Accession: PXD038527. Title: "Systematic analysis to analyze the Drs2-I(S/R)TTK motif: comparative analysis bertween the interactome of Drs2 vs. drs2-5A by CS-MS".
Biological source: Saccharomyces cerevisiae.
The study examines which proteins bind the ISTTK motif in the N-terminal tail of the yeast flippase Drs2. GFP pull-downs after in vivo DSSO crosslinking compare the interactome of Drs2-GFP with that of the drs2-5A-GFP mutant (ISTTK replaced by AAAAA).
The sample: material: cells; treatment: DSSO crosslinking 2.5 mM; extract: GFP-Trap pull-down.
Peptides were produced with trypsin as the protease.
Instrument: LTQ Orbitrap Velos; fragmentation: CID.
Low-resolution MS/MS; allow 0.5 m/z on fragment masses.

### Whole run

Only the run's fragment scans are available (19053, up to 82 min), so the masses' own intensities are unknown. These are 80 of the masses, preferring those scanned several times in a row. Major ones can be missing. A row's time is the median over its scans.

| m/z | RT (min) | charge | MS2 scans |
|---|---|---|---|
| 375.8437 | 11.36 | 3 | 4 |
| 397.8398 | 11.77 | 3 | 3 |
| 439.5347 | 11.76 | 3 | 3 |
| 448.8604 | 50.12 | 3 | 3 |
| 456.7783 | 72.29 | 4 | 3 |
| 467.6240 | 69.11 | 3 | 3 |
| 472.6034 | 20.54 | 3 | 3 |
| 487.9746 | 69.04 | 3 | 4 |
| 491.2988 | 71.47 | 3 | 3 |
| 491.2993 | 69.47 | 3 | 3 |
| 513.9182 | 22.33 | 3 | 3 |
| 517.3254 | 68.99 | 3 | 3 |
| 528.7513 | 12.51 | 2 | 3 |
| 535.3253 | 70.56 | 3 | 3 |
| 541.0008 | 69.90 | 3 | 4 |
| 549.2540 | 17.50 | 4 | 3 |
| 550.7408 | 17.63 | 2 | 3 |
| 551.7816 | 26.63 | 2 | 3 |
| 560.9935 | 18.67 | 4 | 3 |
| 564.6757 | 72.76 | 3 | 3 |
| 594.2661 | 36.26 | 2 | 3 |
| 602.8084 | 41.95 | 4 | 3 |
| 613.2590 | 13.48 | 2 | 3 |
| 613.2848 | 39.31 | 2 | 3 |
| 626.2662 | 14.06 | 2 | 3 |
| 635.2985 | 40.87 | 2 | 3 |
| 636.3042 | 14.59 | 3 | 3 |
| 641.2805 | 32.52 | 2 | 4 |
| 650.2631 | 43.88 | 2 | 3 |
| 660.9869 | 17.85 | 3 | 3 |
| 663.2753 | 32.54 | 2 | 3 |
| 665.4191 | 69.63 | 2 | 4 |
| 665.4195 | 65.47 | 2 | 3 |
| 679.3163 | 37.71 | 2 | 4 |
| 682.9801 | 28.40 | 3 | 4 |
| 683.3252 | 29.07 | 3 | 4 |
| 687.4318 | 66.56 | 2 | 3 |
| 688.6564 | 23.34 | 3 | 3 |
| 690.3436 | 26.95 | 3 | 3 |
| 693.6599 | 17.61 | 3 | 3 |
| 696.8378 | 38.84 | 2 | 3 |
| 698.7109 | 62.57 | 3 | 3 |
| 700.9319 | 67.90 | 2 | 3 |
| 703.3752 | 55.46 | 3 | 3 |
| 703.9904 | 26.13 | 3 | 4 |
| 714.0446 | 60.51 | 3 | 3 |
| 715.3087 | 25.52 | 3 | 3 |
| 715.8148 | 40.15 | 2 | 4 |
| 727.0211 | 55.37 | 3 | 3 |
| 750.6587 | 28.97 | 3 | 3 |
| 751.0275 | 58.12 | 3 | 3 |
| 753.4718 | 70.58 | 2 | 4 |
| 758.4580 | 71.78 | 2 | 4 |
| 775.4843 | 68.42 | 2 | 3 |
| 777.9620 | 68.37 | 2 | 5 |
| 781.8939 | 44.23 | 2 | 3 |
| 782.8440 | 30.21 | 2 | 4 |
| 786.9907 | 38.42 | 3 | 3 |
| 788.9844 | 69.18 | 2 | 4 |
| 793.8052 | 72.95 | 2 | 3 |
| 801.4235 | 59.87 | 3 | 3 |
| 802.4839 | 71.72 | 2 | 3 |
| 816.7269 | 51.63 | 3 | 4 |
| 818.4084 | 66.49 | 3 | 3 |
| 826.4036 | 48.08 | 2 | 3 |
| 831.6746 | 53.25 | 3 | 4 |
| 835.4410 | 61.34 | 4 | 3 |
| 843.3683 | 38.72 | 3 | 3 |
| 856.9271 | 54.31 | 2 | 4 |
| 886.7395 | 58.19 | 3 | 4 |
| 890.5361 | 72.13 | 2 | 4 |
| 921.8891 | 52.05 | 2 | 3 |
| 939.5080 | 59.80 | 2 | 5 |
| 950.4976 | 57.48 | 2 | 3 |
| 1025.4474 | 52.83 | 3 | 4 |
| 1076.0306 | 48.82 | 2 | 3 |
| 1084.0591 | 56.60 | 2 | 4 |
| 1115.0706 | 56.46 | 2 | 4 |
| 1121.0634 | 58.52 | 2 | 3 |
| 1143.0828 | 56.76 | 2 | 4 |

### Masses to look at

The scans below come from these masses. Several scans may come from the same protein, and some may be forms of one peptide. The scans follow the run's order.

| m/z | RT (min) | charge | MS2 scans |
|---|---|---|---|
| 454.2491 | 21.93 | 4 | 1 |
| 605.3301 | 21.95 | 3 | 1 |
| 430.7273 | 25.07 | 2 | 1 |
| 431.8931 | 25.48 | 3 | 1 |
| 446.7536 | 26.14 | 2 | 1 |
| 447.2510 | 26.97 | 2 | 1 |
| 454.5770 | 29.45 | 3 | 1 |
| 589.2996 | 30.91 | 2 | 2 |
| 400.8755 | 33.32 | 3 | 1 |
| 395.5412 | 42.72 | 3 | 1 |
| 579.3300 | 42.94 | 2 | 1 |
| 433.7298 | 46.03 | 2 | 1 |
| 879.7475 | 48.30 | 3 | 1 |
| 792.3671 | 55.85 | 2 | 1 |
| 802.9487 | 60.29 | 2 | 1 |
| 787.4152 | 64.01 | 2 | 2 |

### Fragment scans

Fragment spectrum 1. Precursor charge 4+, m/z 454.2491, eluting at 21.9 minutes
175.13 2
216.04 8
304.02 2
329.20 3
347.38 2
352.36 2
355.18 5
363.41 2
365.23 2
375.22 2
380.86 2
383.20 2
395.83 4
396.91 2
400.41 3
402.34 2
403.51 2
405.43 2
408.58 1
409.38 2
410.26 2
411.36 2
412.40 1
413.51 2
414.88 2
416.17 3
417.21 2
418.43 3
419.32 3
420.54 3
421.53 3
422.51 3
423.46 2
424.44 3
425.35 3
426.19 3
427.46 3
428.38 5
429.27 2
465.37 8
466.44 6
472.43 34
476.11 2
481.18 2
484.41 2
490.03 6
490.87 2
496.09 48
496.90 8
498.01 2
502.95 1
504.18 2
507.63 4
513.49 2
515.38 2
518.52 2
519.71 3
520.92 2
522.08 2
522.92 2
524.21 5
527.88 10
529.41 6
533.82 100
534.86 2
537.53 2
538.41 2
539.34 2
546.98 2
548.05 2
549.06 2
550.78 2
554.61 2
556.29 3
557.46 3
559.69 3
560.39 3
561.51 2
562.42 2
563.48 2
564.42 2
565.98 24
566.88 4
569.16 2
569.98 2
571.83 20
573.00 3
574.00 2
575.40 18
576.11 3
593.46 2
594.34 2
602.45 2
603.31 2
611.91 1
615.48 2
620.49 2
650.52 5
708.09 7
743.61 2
Call: TNLAN[Deamidated]NKKPEKEASLR - 85%; else TNLANN[Deamidated]KKPEKEASLR - 15%
Assigned peaks (best match): 575.40 is y5 | 472.43 is y12^3+ | 496.09 is y13^3+ | 533.82 is y14^3+ | 571.83 is y15^3+ | 216.04 is b2 | 329.20 is b3 | 515.38 is b5 | 527.88 is y14-H2O^3+ | 565.98 is y15-H2O^3+ or y15-NH3^3+

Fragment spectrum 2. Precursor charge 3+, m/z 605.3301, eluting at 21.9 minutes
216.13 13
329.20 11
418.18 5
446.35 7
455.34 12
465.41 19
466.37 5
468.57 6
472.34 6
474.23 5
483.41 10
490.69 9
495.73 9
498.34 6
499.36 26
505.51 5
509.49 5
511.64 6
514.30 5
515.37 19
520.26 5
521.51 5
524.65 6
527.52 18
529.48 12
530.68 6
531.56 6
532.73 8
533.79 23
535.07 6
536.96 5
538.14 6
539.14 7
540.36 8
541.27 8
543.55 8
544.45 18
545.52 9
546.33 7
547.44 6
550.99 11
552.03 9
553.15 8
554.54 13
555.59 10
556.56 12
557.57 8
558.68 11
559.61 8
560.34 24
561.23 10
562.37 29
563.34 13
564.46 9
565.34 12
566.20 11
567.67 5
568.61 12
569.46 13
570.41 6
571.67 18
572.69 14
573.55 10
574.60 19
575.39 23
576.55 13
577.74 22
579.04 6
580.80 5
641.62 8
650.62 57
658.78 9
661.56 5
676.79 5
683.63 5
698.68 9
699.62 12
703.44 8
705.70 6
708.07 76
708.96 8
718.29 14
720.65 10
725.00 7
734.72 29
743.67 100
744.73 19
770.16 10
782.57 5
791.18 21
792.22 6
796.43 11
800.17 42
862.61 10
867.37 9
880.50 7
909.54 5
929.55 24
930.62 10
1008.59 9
Same neutral mass as scan 1, at another charge and at about the same time. Recurring here: that scan's b2, b3, b5 and y5.
Call: TNLAN[Deamidated]NKKPEKEASLR - 75%; else TNLANN[Deamidated]KKPEKEASLR - 20%
Assigned peaks (best match): 446.35 is y4 | 575.39 is y5 | 703.44 is y6 | 929.55 is y8 | 465.41 is y8^2+ | 529.48 is y9^2+ | 650.62 is y11^2+ | 708.07 is y12^2+ | 743.67 is y13^2+ | 800.17 is y14^2+ | 216.13 is b2 | 329.20 is b3 | 515.37 is b5 | 556.56 is b10^2+ | 720.65 is b13^2+ | 498.34 is b5-NH3 | 930.62 is y8 isotope

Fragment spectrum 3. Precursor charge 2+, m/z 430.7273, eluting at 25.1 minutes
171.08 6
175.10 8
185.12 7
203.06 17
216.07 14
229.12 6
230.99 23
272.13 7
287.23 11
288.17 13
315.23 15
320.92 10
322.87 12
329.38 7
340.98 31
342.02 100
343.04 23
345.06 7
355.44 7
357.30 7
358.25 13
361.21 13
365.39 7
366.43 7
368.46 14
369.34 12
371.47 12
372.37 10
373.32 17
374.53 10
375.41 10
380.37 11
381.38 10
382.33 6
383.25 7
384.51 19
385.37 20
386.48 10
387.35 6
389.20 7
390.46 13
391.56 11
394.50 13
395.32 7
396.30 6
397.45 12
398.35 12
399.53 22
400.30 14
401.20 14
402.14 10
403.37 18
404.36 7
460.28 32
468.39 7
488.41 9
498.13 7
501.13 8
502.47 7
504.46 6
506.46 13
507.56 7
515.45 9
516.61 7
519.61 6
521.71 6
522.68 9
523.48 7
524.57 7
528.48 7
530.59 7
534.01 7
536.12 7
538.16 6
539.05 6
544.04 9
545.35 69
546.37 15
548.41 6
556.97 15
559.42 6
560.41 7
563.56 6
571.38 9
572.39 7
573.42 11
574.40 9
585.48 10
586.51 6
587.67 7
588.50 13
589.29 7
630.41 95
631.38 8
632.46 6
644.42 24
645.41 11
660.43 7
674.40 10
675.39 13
Call: ETGLDGIR - 99%
Assigned peaks: 175.10 is y1 | 460.28 is y4 | 573.42 is y5 | 630.41 is y6 | 383.25 is b4-H2O | 203.06 is a2 | 288.17 is b3 or y2 | 631.38 is y6 isotope

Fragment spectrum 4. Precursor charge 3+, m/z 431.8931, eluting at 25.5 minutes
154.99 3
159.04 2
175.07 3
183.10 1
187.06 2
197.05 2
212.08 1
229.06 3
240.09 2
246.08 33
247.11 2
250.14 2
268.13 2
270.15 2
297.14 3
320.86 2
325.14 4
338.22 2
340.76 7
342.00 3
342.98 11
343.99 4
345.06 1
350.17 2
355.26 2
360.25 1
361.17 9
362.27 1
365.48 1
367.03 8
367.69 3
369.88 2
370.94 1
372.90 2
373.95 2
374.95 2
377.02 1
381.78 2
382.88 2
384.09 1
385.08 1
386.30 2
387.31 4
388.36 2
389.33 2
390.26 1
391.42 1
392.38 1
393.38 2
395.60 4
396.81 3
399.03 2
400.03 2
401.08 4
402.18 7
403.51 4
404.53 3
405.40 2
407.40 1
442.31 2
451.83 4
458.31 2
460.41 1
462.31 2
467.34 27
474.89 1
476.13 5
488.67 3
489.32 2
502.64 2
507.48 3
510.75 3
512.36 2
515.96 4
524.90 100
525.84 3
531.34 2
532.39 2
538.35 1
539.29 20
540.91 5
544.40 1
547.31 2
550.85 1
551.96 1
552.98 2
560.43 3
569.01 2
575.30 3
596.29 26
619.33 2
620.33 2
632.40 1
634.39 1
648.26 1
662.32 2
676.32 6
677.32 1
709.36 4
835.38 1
Call: GRFTISRDN[Deamidated]AR - 99%
Assigned peaks: 175.07 is y1 | 246.08 is y2 | 476.13 is y4 | 462.31 is b4 | 575.30 is b5 | 524.90 is b9^2+ | 229.06 is y2-NH3 | 342.98 is y3-H2O or b3-H2O | 361.17 is y3 or b3 | 467.34 is y8^2+ or b8^2+

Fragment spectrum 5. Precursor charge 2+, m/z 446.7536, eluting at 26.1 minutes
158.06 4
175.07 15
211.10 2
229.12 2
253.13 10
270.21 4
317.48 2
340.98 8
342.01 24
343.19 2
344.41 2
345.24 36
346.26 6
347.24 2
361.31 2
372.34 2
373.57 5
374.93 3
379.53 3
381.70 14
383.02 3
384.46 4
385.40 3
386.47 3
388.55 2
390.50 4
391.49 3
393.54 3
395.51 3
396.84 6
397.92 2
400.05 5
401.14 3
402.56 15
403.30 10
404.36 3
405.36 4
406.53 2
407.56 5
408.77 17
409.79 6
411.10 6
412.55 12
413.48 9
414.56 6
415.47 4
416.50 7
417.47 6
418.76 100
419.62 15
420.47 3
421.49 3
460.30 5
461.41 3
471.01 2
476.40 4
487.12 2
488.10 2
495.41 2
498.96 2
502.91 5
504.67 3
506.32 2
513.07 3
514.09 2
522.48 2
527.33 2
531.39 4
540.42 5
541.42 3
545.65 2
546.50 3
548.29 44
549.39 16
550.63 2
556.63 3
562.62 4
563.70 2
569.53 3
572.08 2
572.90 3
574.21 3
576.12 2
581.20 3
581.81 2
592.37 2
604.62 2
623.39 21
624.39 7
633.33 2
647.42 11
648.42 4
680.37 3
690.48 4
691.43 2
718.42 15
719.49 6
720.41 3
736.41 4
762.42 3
Call: LRYDVAR - 99%
Assigned peaks: 175.07 is y1 | 345.24 is y3 | 460.30 is y4 | 623.39 is y5 | 270.21 is b2 | 548.29 is b4 | 647.42 is b5 | 718.42 is b6 | 762.42 is y6-NH3 | 253.13 is b2-NH3 | 549.39 is b4 isotope | 624.39 is y5 isotope | 648.42 is b5 isotope | 719.49 is b6 isotope

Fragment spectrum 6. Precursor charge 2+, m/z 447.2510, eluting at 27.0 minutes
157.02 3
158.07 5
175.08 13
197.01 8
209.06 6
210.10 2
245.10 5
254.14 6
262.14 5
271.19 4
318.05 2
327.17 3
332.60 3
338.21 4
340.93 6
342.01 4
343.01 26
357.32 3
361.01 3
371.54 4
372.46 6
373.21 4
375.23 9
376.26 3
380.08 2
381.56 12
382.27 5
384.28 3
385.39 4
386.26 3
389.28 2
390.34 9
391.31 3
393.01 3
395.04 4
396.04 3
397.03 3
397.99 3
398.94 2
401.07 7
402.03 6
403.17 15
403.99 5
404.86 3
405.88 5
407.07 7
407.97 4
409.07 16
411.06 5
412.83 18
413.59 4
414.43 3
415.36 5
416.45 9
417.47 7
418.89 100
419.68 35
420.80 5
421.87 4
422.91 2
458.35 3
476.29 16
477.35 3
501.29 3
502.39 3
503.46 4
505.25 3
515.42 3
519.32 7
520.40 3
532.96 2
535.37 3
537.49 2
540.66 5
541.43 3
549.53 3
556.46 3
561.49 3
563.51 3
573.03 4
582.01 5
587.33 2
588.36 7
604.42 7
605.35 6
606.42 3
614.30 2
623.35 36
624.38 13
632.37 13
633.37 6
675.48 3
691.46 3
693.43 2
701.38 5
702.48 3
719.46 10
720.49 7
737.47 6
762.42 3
Call: RNFTSIR - 95%; else RNFTISR - 5%
Assigned peaks (best match): 175.08 is y1 | 375.23 is y3 | 476.29 is y4 | 623.35 is y5 | 519.32 is b4 | 719.46 is b6 | 254.14 is b2-NH3 | 501.29 is b4-H2O | 701.38 is b6-H2O | 390.34 is a3 | 376.26 is y3 isotope | 477.35 is y4 isotope | 624.38 is y5 isotope | 702.48 is b6-H2O isotope

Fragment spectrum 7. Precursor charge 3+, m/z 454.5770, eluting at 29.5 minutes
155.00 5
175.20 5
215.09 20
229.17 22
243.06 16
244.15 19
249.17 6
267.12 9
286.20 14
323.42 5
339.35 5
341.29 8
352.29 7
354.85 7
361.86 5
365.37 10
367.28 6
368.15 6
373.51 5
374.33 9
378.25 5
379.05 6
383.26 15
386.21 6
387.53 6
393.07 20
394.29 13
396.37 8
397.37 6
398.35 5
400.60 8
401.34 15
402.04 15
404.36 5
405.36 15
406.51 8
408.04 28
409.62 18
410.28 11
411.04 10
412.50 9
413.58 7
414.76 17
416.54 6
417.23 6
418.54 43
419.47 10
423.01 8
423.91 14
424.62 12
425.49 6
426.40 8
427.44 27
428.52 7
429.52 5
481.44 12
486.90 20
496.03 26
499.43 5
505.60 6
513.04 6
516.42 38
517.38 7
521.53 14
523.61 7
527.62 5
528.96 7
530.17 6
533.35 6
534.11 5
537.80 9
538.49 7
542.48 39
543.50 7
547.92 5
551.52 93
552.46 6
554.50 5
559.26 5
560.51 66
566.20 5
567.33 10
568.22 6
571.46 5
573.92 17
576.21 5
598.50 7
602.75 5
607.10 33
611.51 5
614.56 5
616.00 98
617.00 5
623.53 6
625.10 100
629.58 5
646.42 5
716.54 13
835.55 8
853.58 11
Call: IEEHHTVDIIR - 99%
Assigned peaks: 175.20 is y1 | 401.34 is y3 | 516.42 is y4 | 716.54 is y6 | 853.58 is y7 | 427.44 is y7^2+ | 496.03 is y8^2+ | 560.51 is y9^2+ | 625.10 is y10^2+ | 243.06 is b2 | 646.42 is b5 | 374.33 is b6^2+ | 423.91 is b7^2+ | 481.44 is b8^2+ | 537.80 is b9^2+ | 383.26 is y3-H2O | 551.52 is y9-H2O^2+ | 616.00 is y10-H2O^2+ | 365.37 is b6-H2O^2+ | 414.76 is b7-H2O^2+ | 215.09 is a2 | 517.38 is y4 isotope

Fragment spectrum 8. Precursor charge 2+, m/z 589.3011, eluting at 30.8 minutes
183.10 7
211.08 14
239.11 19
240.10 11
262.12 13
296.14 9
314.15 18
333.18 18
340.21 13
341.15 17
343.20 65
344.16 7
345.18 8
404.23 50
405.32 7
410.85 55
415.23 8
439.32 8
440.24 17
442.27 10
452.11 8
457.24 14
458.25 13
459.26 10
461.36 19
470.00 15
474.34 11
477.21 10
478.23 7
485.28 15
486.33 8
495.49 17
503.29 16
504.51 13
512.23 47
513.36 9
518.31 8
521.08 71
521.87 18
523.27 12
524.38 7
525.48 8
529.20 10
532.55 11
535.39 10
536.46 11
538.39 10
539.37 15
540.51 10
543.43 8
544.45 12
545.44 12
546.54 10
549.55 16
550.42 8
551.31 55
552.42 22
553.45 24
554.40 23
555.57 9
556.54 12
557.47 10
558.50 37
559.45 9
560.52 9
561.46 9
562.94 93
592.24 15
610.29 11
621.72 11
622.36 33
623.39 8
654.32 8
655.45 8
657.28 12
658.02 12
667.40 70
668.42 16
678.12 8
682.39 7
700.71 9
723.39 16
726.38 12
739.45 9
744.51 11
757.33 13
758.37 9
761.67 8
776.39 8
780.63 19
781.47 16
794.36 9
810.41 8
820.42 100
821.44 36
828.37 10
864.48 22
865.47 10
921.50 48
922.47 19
Call: QQTPTAFAASR - 99%
Assigned peaks: 262.12 is y2 | 333.18 is y3 | 404.23 is y4 | 551.31 is y5 | 622.36 is y6 | 723.39 is y7 | 820.42 is y8 | 410.85 is y8^2+ | 921.50 is y9 | 461.36 is y9^2+ | 525.48 is y10^2+ | 239.11 is b2-H2O | 340.21 is b3-H2O | 341.15 is b3-NH3 | 610.29 is b6-NH3 | 757.33 is b7-NH3 | 828.37 is b8-NH3 | 405.32 is y4 isotope | 552.42 is y5 isotope | 623.39 is y6 isotope | 821.44 is y8 isotope | 922.47 is y9 isotope

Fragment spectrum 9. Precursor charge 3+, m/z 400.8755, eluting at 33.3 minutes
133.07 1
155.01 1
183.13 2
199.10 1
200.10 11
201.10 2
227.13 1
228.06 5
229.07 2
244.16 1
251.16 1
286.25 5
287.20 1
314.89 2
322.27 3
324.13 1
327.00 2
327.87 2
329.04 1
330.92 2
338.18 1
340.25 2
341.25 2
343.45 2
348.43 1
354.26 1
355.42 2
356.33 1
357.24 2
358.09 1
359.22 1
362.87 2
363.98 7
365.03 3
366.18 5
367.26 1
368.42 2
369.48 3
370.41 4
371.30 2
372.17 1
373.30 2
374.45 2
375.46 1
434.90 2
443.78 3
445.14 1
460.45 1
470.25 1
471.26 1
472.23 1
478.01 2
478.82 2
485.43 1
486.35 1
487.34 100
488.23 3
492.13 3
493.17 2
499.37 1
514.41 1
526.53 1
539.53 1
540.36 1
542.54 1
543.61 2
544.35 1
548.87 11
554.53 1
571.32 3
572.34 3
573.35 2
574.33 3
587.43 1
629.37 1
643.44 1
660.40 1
Call: NISEQHGIFR - 99%
Assigned peaks: 322.27 is y2 | 492.13 is y4 | 443.78 is y7^2+ | 487.34 is y8^2+ | 543.61 is y9^2+ | 228.06 is b2 | 200.10 is a2

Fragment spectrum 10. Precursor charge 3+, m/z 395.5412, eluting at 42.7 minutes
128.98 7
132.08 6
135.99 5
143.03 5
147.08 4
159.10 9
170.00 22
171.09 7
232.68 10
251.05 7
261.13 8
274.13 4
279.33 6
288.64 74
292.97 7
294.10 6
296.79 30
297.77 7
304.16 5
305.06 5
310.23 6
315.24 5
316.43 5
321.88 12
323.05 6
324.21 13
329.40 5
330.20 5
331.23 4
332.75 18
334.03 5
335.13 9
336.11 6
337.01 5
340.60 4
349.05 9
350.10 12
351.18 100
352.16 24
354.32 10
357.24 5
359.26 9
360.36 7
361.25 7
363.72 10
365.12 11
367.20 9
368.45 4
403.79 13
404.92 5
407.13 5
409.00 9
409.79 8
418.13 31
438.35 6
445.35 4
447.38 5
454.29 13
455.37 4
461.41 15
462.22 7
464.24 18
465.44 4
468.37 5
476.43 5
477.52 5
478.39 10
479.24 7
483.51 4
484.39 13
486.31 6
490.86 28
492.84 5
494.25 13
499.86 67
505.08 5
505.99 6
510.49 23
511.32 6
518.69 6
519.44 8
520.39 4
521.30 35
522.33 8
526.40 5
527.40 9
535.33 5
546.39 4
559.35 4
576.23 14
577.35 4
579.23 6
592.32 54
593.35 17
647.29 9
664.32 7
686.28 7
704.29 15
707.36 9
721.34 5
Call: WYKN[Deamidated]AGLGFK - 95%
Assigned peaks: 147.08 is y1 | 351.18 is y3 | 464.24 is y4 | 232.68 is y4^2+ | 521.30 is y5 | 261.13 is y5^2+ | 592.32 is y6 | 296.79 is y6^2+ | 707.36 is y7 | 354.32 is y7^2+ | 499.86 is y9^2+ | 350.10 is b2 | 664.32 is b5 | 332.75 is b5^2+ | 721.34 is b6 | 576.23 is b4-NH3 | 418.13 is y8^2+ or b7^2+ | 135.99 is immonium Y | 159.10 is immonium W | 352.16 is y3 isotope | 465.44 is y4 isotope | 522.33 is y5 isotope | 577.35 is b4-NH3 isotope

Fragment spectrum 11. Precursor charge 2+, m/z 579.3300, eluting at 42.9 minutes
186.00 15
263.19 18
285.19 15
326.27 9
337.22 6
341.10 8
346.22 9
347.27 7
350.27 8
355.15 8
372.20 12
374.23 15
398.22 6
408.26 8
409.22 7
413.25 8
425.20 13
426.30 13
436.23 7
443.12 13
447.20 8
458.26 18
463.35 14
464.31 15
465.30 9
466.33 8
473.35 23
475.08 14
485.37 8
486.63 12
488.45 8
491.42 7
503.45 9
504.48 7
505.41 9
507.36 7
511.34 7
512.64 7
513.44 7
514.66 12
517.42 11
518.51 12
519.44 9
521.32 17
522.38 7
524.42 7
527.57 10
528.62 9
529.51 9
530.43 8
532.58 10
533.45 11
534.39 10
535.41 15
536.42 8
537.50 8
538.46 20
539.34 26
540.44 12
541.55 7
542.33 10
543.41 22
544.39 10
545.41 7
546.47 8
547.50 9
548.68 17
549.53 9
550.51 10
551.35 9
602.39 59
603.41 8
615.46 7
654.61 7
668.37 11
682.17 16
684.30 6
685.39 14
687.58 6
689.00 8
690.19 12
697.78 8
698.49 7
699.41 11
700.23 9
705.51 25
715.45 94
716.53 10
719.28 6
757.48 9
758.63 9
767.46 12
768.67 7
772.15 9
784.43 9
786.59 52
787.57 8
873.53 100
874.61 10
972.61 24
Call: ANVSAIEVNLK - 99%
Assigned peaks: 374.23 is y3 | 473.35 is y4 | 602.39 is y5 | 715.45 is y6 | 786.59 is y7 | 873.53 is y8 | 972.61 is y9 | 186.00 is b2 | 285.19 is b3 | 372.20 is b4 | 685.39 is b7 | 784.43 is b8 | 698.49 is y6-NH3 | 355.15 is b4-NH3 | 539.34 is b6-NH3 | 668.37 is b7-NH3 | 767.46 is b8-NH3 | 540.44 is b6-NH3 isotope | 603.41 is y5 isotope | 716.53 is y6 isotope | 787.57 is y7 isotope | 874.61 is y8 isotope

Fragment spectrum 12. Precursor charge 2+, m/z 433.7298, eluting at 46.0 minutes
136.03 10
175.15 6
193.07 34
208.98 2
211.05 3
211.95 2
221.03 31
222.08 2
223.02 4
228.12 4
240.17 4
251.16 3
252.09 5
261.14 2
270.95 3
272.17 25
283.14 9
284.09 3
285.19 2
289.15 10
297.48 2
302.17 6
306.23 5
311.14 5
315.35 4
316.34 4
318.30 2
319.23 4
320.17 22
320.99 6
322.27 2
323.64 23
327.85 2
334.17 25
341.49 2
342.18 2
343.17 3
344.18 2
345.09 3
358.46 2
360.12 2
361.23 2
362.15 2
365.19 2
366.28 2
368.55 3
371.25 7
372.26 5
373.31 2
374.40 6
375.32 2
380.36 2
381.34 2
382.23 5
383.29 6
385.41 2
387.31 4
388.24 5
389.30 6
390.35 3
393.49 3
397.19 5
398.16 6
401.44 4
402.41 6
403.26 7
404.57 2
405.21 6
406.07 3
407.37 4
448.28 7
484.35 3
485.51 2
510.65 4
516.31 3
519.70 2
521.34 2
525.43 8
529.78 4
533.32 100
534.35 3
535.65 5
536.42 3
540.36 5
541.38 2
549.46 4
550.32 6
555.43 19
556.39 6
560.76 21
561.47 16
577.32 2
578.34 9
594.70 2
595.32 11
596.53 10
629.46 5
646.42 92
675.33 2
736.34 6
Call: GYLNFPR - 99%
Assigned peaks: 175.15 is y1 | 272.17 is y2 | 533.32 is y4 | 646.42 is y5 | 323.64 is y5^2+ | 221.03 is b2 | 334.17 is b3 | 448.28 is b4 | 595.32 is b5 | 516.31 is y4-NH3 | 577.32 is b5-H2O | 578.34 is b5-NH3 | 675.33 is b6-NH3 | 193.07 is a2 | 306.23 is a3 | 136.03 is immonium Y | 534.35 is y4 isotope

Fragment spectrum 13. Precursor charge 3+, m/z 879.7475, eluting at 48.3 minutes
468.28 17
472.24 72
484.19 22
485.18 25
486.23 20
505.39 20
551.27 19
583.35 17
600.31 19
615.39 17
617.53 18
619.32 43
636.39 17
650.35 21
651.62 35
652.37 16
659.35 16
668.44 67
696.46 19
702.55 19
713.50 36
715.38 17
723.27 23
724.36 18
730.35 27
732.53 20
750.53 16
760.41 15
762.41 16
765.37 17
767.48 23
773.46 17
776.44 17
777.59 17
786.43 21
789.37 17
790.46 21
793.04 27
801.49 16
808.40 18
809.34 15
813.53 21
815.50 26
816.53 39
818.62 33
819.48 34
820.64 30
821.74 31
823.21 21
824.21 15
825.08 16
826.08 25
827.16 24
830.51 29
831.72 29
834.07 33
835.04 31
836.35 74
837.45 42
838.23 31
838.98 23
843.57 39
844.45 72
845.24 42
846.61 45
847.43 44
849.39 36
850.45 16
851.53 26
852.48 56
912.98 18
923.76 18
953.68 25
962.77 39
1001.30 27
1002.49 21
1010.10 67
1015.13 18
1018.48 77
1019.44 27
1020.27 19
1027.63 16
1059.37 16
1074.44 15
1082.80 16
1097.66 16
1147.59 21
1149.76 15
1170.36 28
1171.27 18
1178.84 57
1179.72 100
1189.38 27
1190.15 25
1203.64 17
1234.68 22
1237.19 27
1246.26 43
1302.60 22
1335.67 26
Call: QISGDVISSDSNVTSEN[Deamidated]GNINNMIK - 70%; else QISGDVISSDSNVTSENGN[Deamidated]INNMIK - 25%
Assigned peaks (best match): 505.39 is y4 | 619.32 is y5 | 732.53 is y6 | 846.61 is y7 | 1018.48 is y9 | 1147.59 is y10 | 1234.68 is y11 | 1335.67 is y12 | 668.44 is y12^2+ | 818.62 is y15^2+ | 962.77 is y18^2+ | 600.31 is b6 | 713.50 is b7 | 1203.64 is b12 | 1302.60 is b13 | 702.55 is b14^2+ | 953.68 is b19^2+ | 1010.10 is b20^2+ | 1246.26 is b24^2+ | 583.35 is b6-NH3

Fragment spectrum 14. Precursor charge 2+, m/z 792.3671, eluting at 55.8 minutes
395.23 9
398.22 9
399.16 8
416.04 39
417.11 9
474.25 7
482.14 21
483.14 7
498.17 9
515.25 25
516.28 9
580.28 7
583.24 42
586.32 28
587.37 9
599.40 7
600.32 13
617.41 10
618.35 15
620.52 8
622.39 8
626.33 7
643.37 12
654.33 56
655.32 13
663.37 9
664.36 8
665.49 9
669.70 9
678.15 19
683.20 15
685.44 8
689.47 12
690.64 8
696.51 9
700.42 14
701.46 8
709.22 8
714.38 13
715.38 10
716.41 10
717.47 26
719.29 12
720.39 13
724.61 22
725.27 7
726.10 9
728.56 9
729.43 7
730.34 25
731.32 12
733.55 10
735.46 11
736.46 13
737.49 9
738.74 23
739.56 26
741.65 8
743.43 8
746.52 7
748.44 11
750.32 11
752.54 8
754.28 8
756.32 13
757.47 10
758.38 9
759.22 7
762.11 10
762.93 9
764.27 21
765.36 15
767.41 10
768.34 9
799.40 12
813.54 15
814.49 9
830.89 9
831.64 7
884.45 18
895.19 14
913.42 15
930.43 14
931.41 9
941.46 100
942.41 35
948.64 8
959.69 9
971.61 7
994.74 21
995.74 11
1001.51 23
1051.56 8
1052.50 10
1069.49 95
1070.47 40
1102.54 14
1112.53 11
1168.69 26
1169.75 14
Call: DNWVQGVMATSGYR - 99%
Assigned peaks: 395.23 is y3 | 583.24 is y5 | 654.33 is y6 | 884.45 is y8 | 941.46 is y9 | 1069.49 is y10 | 1168.69 is y11 | 416.04 is b3 | 515.25 is b4 | 643.37 is b5 | 700.42 is b6 | 799.40 is b7 | 930.43 is b8 | 1001.51 is b9 | 1102.54 is b10 | 1051.56 is y10-H2O | 1052.50 is y10-NH3 | 398.22 is b3-H2O | 498.17 is b4-NH3 | 626.33 is b5-NH3 | 683.20 is b6-NH3 | 913.42 is b8-NH3 | 417.11 is b3 isotope | 516.28 is b4 isotope | 655.32 is y6 isotope | 701.46 is b6 isotope | 931.41 is b8 isotope | 942.41 is y9 isotope | 1070.47 is y10 isotope | 1169.75 is y11 isotope

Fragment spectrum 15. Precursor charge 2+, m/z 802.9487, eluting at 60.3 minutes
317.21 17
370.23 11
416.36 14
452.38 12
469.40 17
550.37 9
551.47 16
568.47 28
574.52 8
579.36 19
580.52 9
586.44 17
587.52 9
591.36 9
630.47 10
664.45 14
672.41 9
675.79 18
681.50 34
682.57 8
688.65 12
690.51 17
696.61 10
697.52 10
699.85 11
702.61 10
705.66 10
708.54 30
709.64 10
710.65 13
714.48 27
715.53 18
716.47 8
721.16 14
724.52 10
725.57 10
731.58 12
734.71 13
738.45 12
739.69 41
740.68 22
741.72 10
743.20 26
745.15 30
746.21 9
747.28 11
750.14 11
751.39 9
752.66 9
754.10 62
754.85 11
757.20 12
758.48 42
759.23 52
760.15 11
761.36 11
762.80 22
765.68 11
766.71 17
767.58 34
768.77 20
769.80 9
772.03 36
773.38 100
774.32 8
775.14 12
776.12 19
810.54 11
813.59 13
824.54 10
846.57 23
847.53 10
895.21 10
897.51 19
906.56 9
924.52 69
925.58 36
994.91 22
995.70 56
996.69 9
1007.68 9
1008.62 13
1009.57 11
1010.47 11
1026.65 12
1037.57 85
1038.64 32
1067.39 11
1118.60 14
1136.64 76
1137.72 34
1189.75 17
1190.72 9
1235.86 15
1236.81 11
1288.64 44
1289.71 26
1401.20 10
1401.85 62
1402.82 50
Call: ALNAVVLESEYVLGK - 99%
Assigned peaks: 317.21 is y3 | 416.36 is y4 | 579.36 is y5 | 708.54 is y6 | 924.52 is y8 | 1037.57 is y9 | 1136.64 is y10 | 1235.86 is y11 | 767.58 is y14^2+ | 370.23 is b4 | 469.40 is b5 | 568.47 is b6 | 681.50 is b7 | 810.54 is b8 | 897.51 is b9 | 1026.65 is b10 | 1189.75 is b11 | 1288.64 is b12 | 1401.85 is b13 | 906.56 is y8-H2O | 452.38 is b5-NH3 | 550.37 is b6-H2O | 551.47 is b6-NH3 | 664.45 is b7-NH3 | 1008.62 is b10-H2O | 580.52 is y5 isotope | 682.57 is b7 isotope | 709.64 is y6 isotope | 925.58 is y8 isotope | 1038.64 is y9 isotope | 1137.72 is y10 isotope | 1190.72 is b11 isotope | 1236.81 is y11 isotope | 1402.82 is b13 isotope

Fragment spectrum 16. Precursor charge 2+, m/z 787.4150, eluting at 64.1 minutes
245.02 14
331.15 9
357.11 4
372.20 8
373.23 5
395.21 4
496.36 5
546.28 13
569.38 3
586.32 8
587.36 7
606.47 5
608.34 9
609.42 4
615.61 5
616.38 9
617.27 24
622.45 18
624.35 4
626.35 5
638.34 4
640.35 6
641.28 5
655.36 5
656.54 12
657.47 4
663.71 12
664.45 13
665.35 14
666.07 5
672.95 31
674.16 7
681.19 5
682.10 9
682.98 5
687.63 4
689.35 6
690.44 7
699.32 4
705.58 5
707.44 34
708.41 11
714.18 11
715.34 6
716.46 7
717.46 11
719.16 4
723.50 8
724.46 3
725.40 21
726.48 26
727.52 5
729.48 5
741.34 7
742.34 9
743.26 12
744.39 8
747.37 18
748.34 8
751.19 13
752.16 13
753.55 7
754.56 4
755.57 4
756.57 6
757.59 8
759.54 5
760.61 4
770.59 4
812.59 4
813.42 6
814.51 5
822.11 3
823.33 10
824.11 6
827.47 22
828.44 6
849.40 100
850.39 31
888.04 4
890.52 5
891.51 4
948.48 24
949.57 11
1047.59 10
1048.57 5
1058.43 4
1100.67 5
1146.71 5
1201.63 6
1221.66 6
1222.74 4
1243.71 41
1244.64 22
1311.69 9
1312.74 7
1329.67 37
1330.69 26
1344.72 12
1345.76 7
Call: unknown

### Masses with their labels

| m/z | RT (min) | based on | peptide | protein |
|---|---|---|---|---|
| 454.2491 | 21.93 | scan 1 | TNLAN[Deamidated]NKKPEKEASLR (site uncertain) | GVP36 |
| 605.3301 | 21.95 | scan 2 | TNLAN[Deamidated]NKKPEKEASLR (site uncertain) | GVP36 |
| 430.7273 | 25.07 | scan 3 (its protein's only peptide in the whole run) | ETGLDGIR | TAO3 (rests on one peptide) |
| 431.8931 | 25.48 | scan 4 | GRFTISRDN[Deamidated]AR | - |
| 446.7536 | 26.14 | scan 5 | LRYDVAR | GVP36 |
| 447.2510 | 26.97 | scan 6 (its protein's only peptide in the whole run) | RNFTSIR | AIM18 (rests on one peptide) |
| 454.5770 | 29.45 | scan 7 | IEEHHTVDIIR | TRS33 |
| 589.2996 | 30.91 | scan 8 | QQTPTAFAASR | INP53 |
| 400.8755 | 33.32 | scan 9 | NISEQHGIFR | INP53 |
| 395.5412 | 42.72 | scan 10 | WYKN[Deamidated]AGLGFK | RPS11A |
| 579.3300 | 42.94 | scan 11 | ANVSAIEVNLK | TRS130 |
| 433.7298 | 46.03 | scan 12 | GYLNFPR | TRS130 |
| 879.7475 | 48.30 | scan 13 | QISGDVISSDSNVTSEN[Deamidated]GNINNMIK (site uncertain) | TRS33 |
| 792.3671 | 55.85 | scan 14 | DNWVQGVMATSGYR | TRS130 |
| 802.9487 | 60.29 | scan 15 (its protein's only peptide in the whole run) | ALNAVVLESEYVLGK | CCC2 (rests on one peptide) |
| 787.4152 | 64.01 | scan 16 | not assigned | - |

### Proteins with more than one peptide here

- Scans 1, 2 and 5: 2 peptides of Protein GVP36 (GVP36, P40531). These scans cover residues 216-238 of its 326 residues.
- Scans 7 and 13: 2 peptides of Trafficking protein particle complex subunit 33 (TRS33, Q99394). These scans cover residues 62-86 and 90-100 of its 268 residues.
- Scans 8 and 9: 2 peptides of Polyphosphatidylinositol phosphatase INP53 (INP53, Q12271). These scans cover residues 409-418 and 1059-1069 of its 1107 residues.
- Scans 11, 12 and 14: 3 peptides of Trafficking protein particle complex II-specific subunit 130 (TRS130, Q03660). These scans cover residues 361-374, 557-567 and 1071-1077 of its 1102 residues.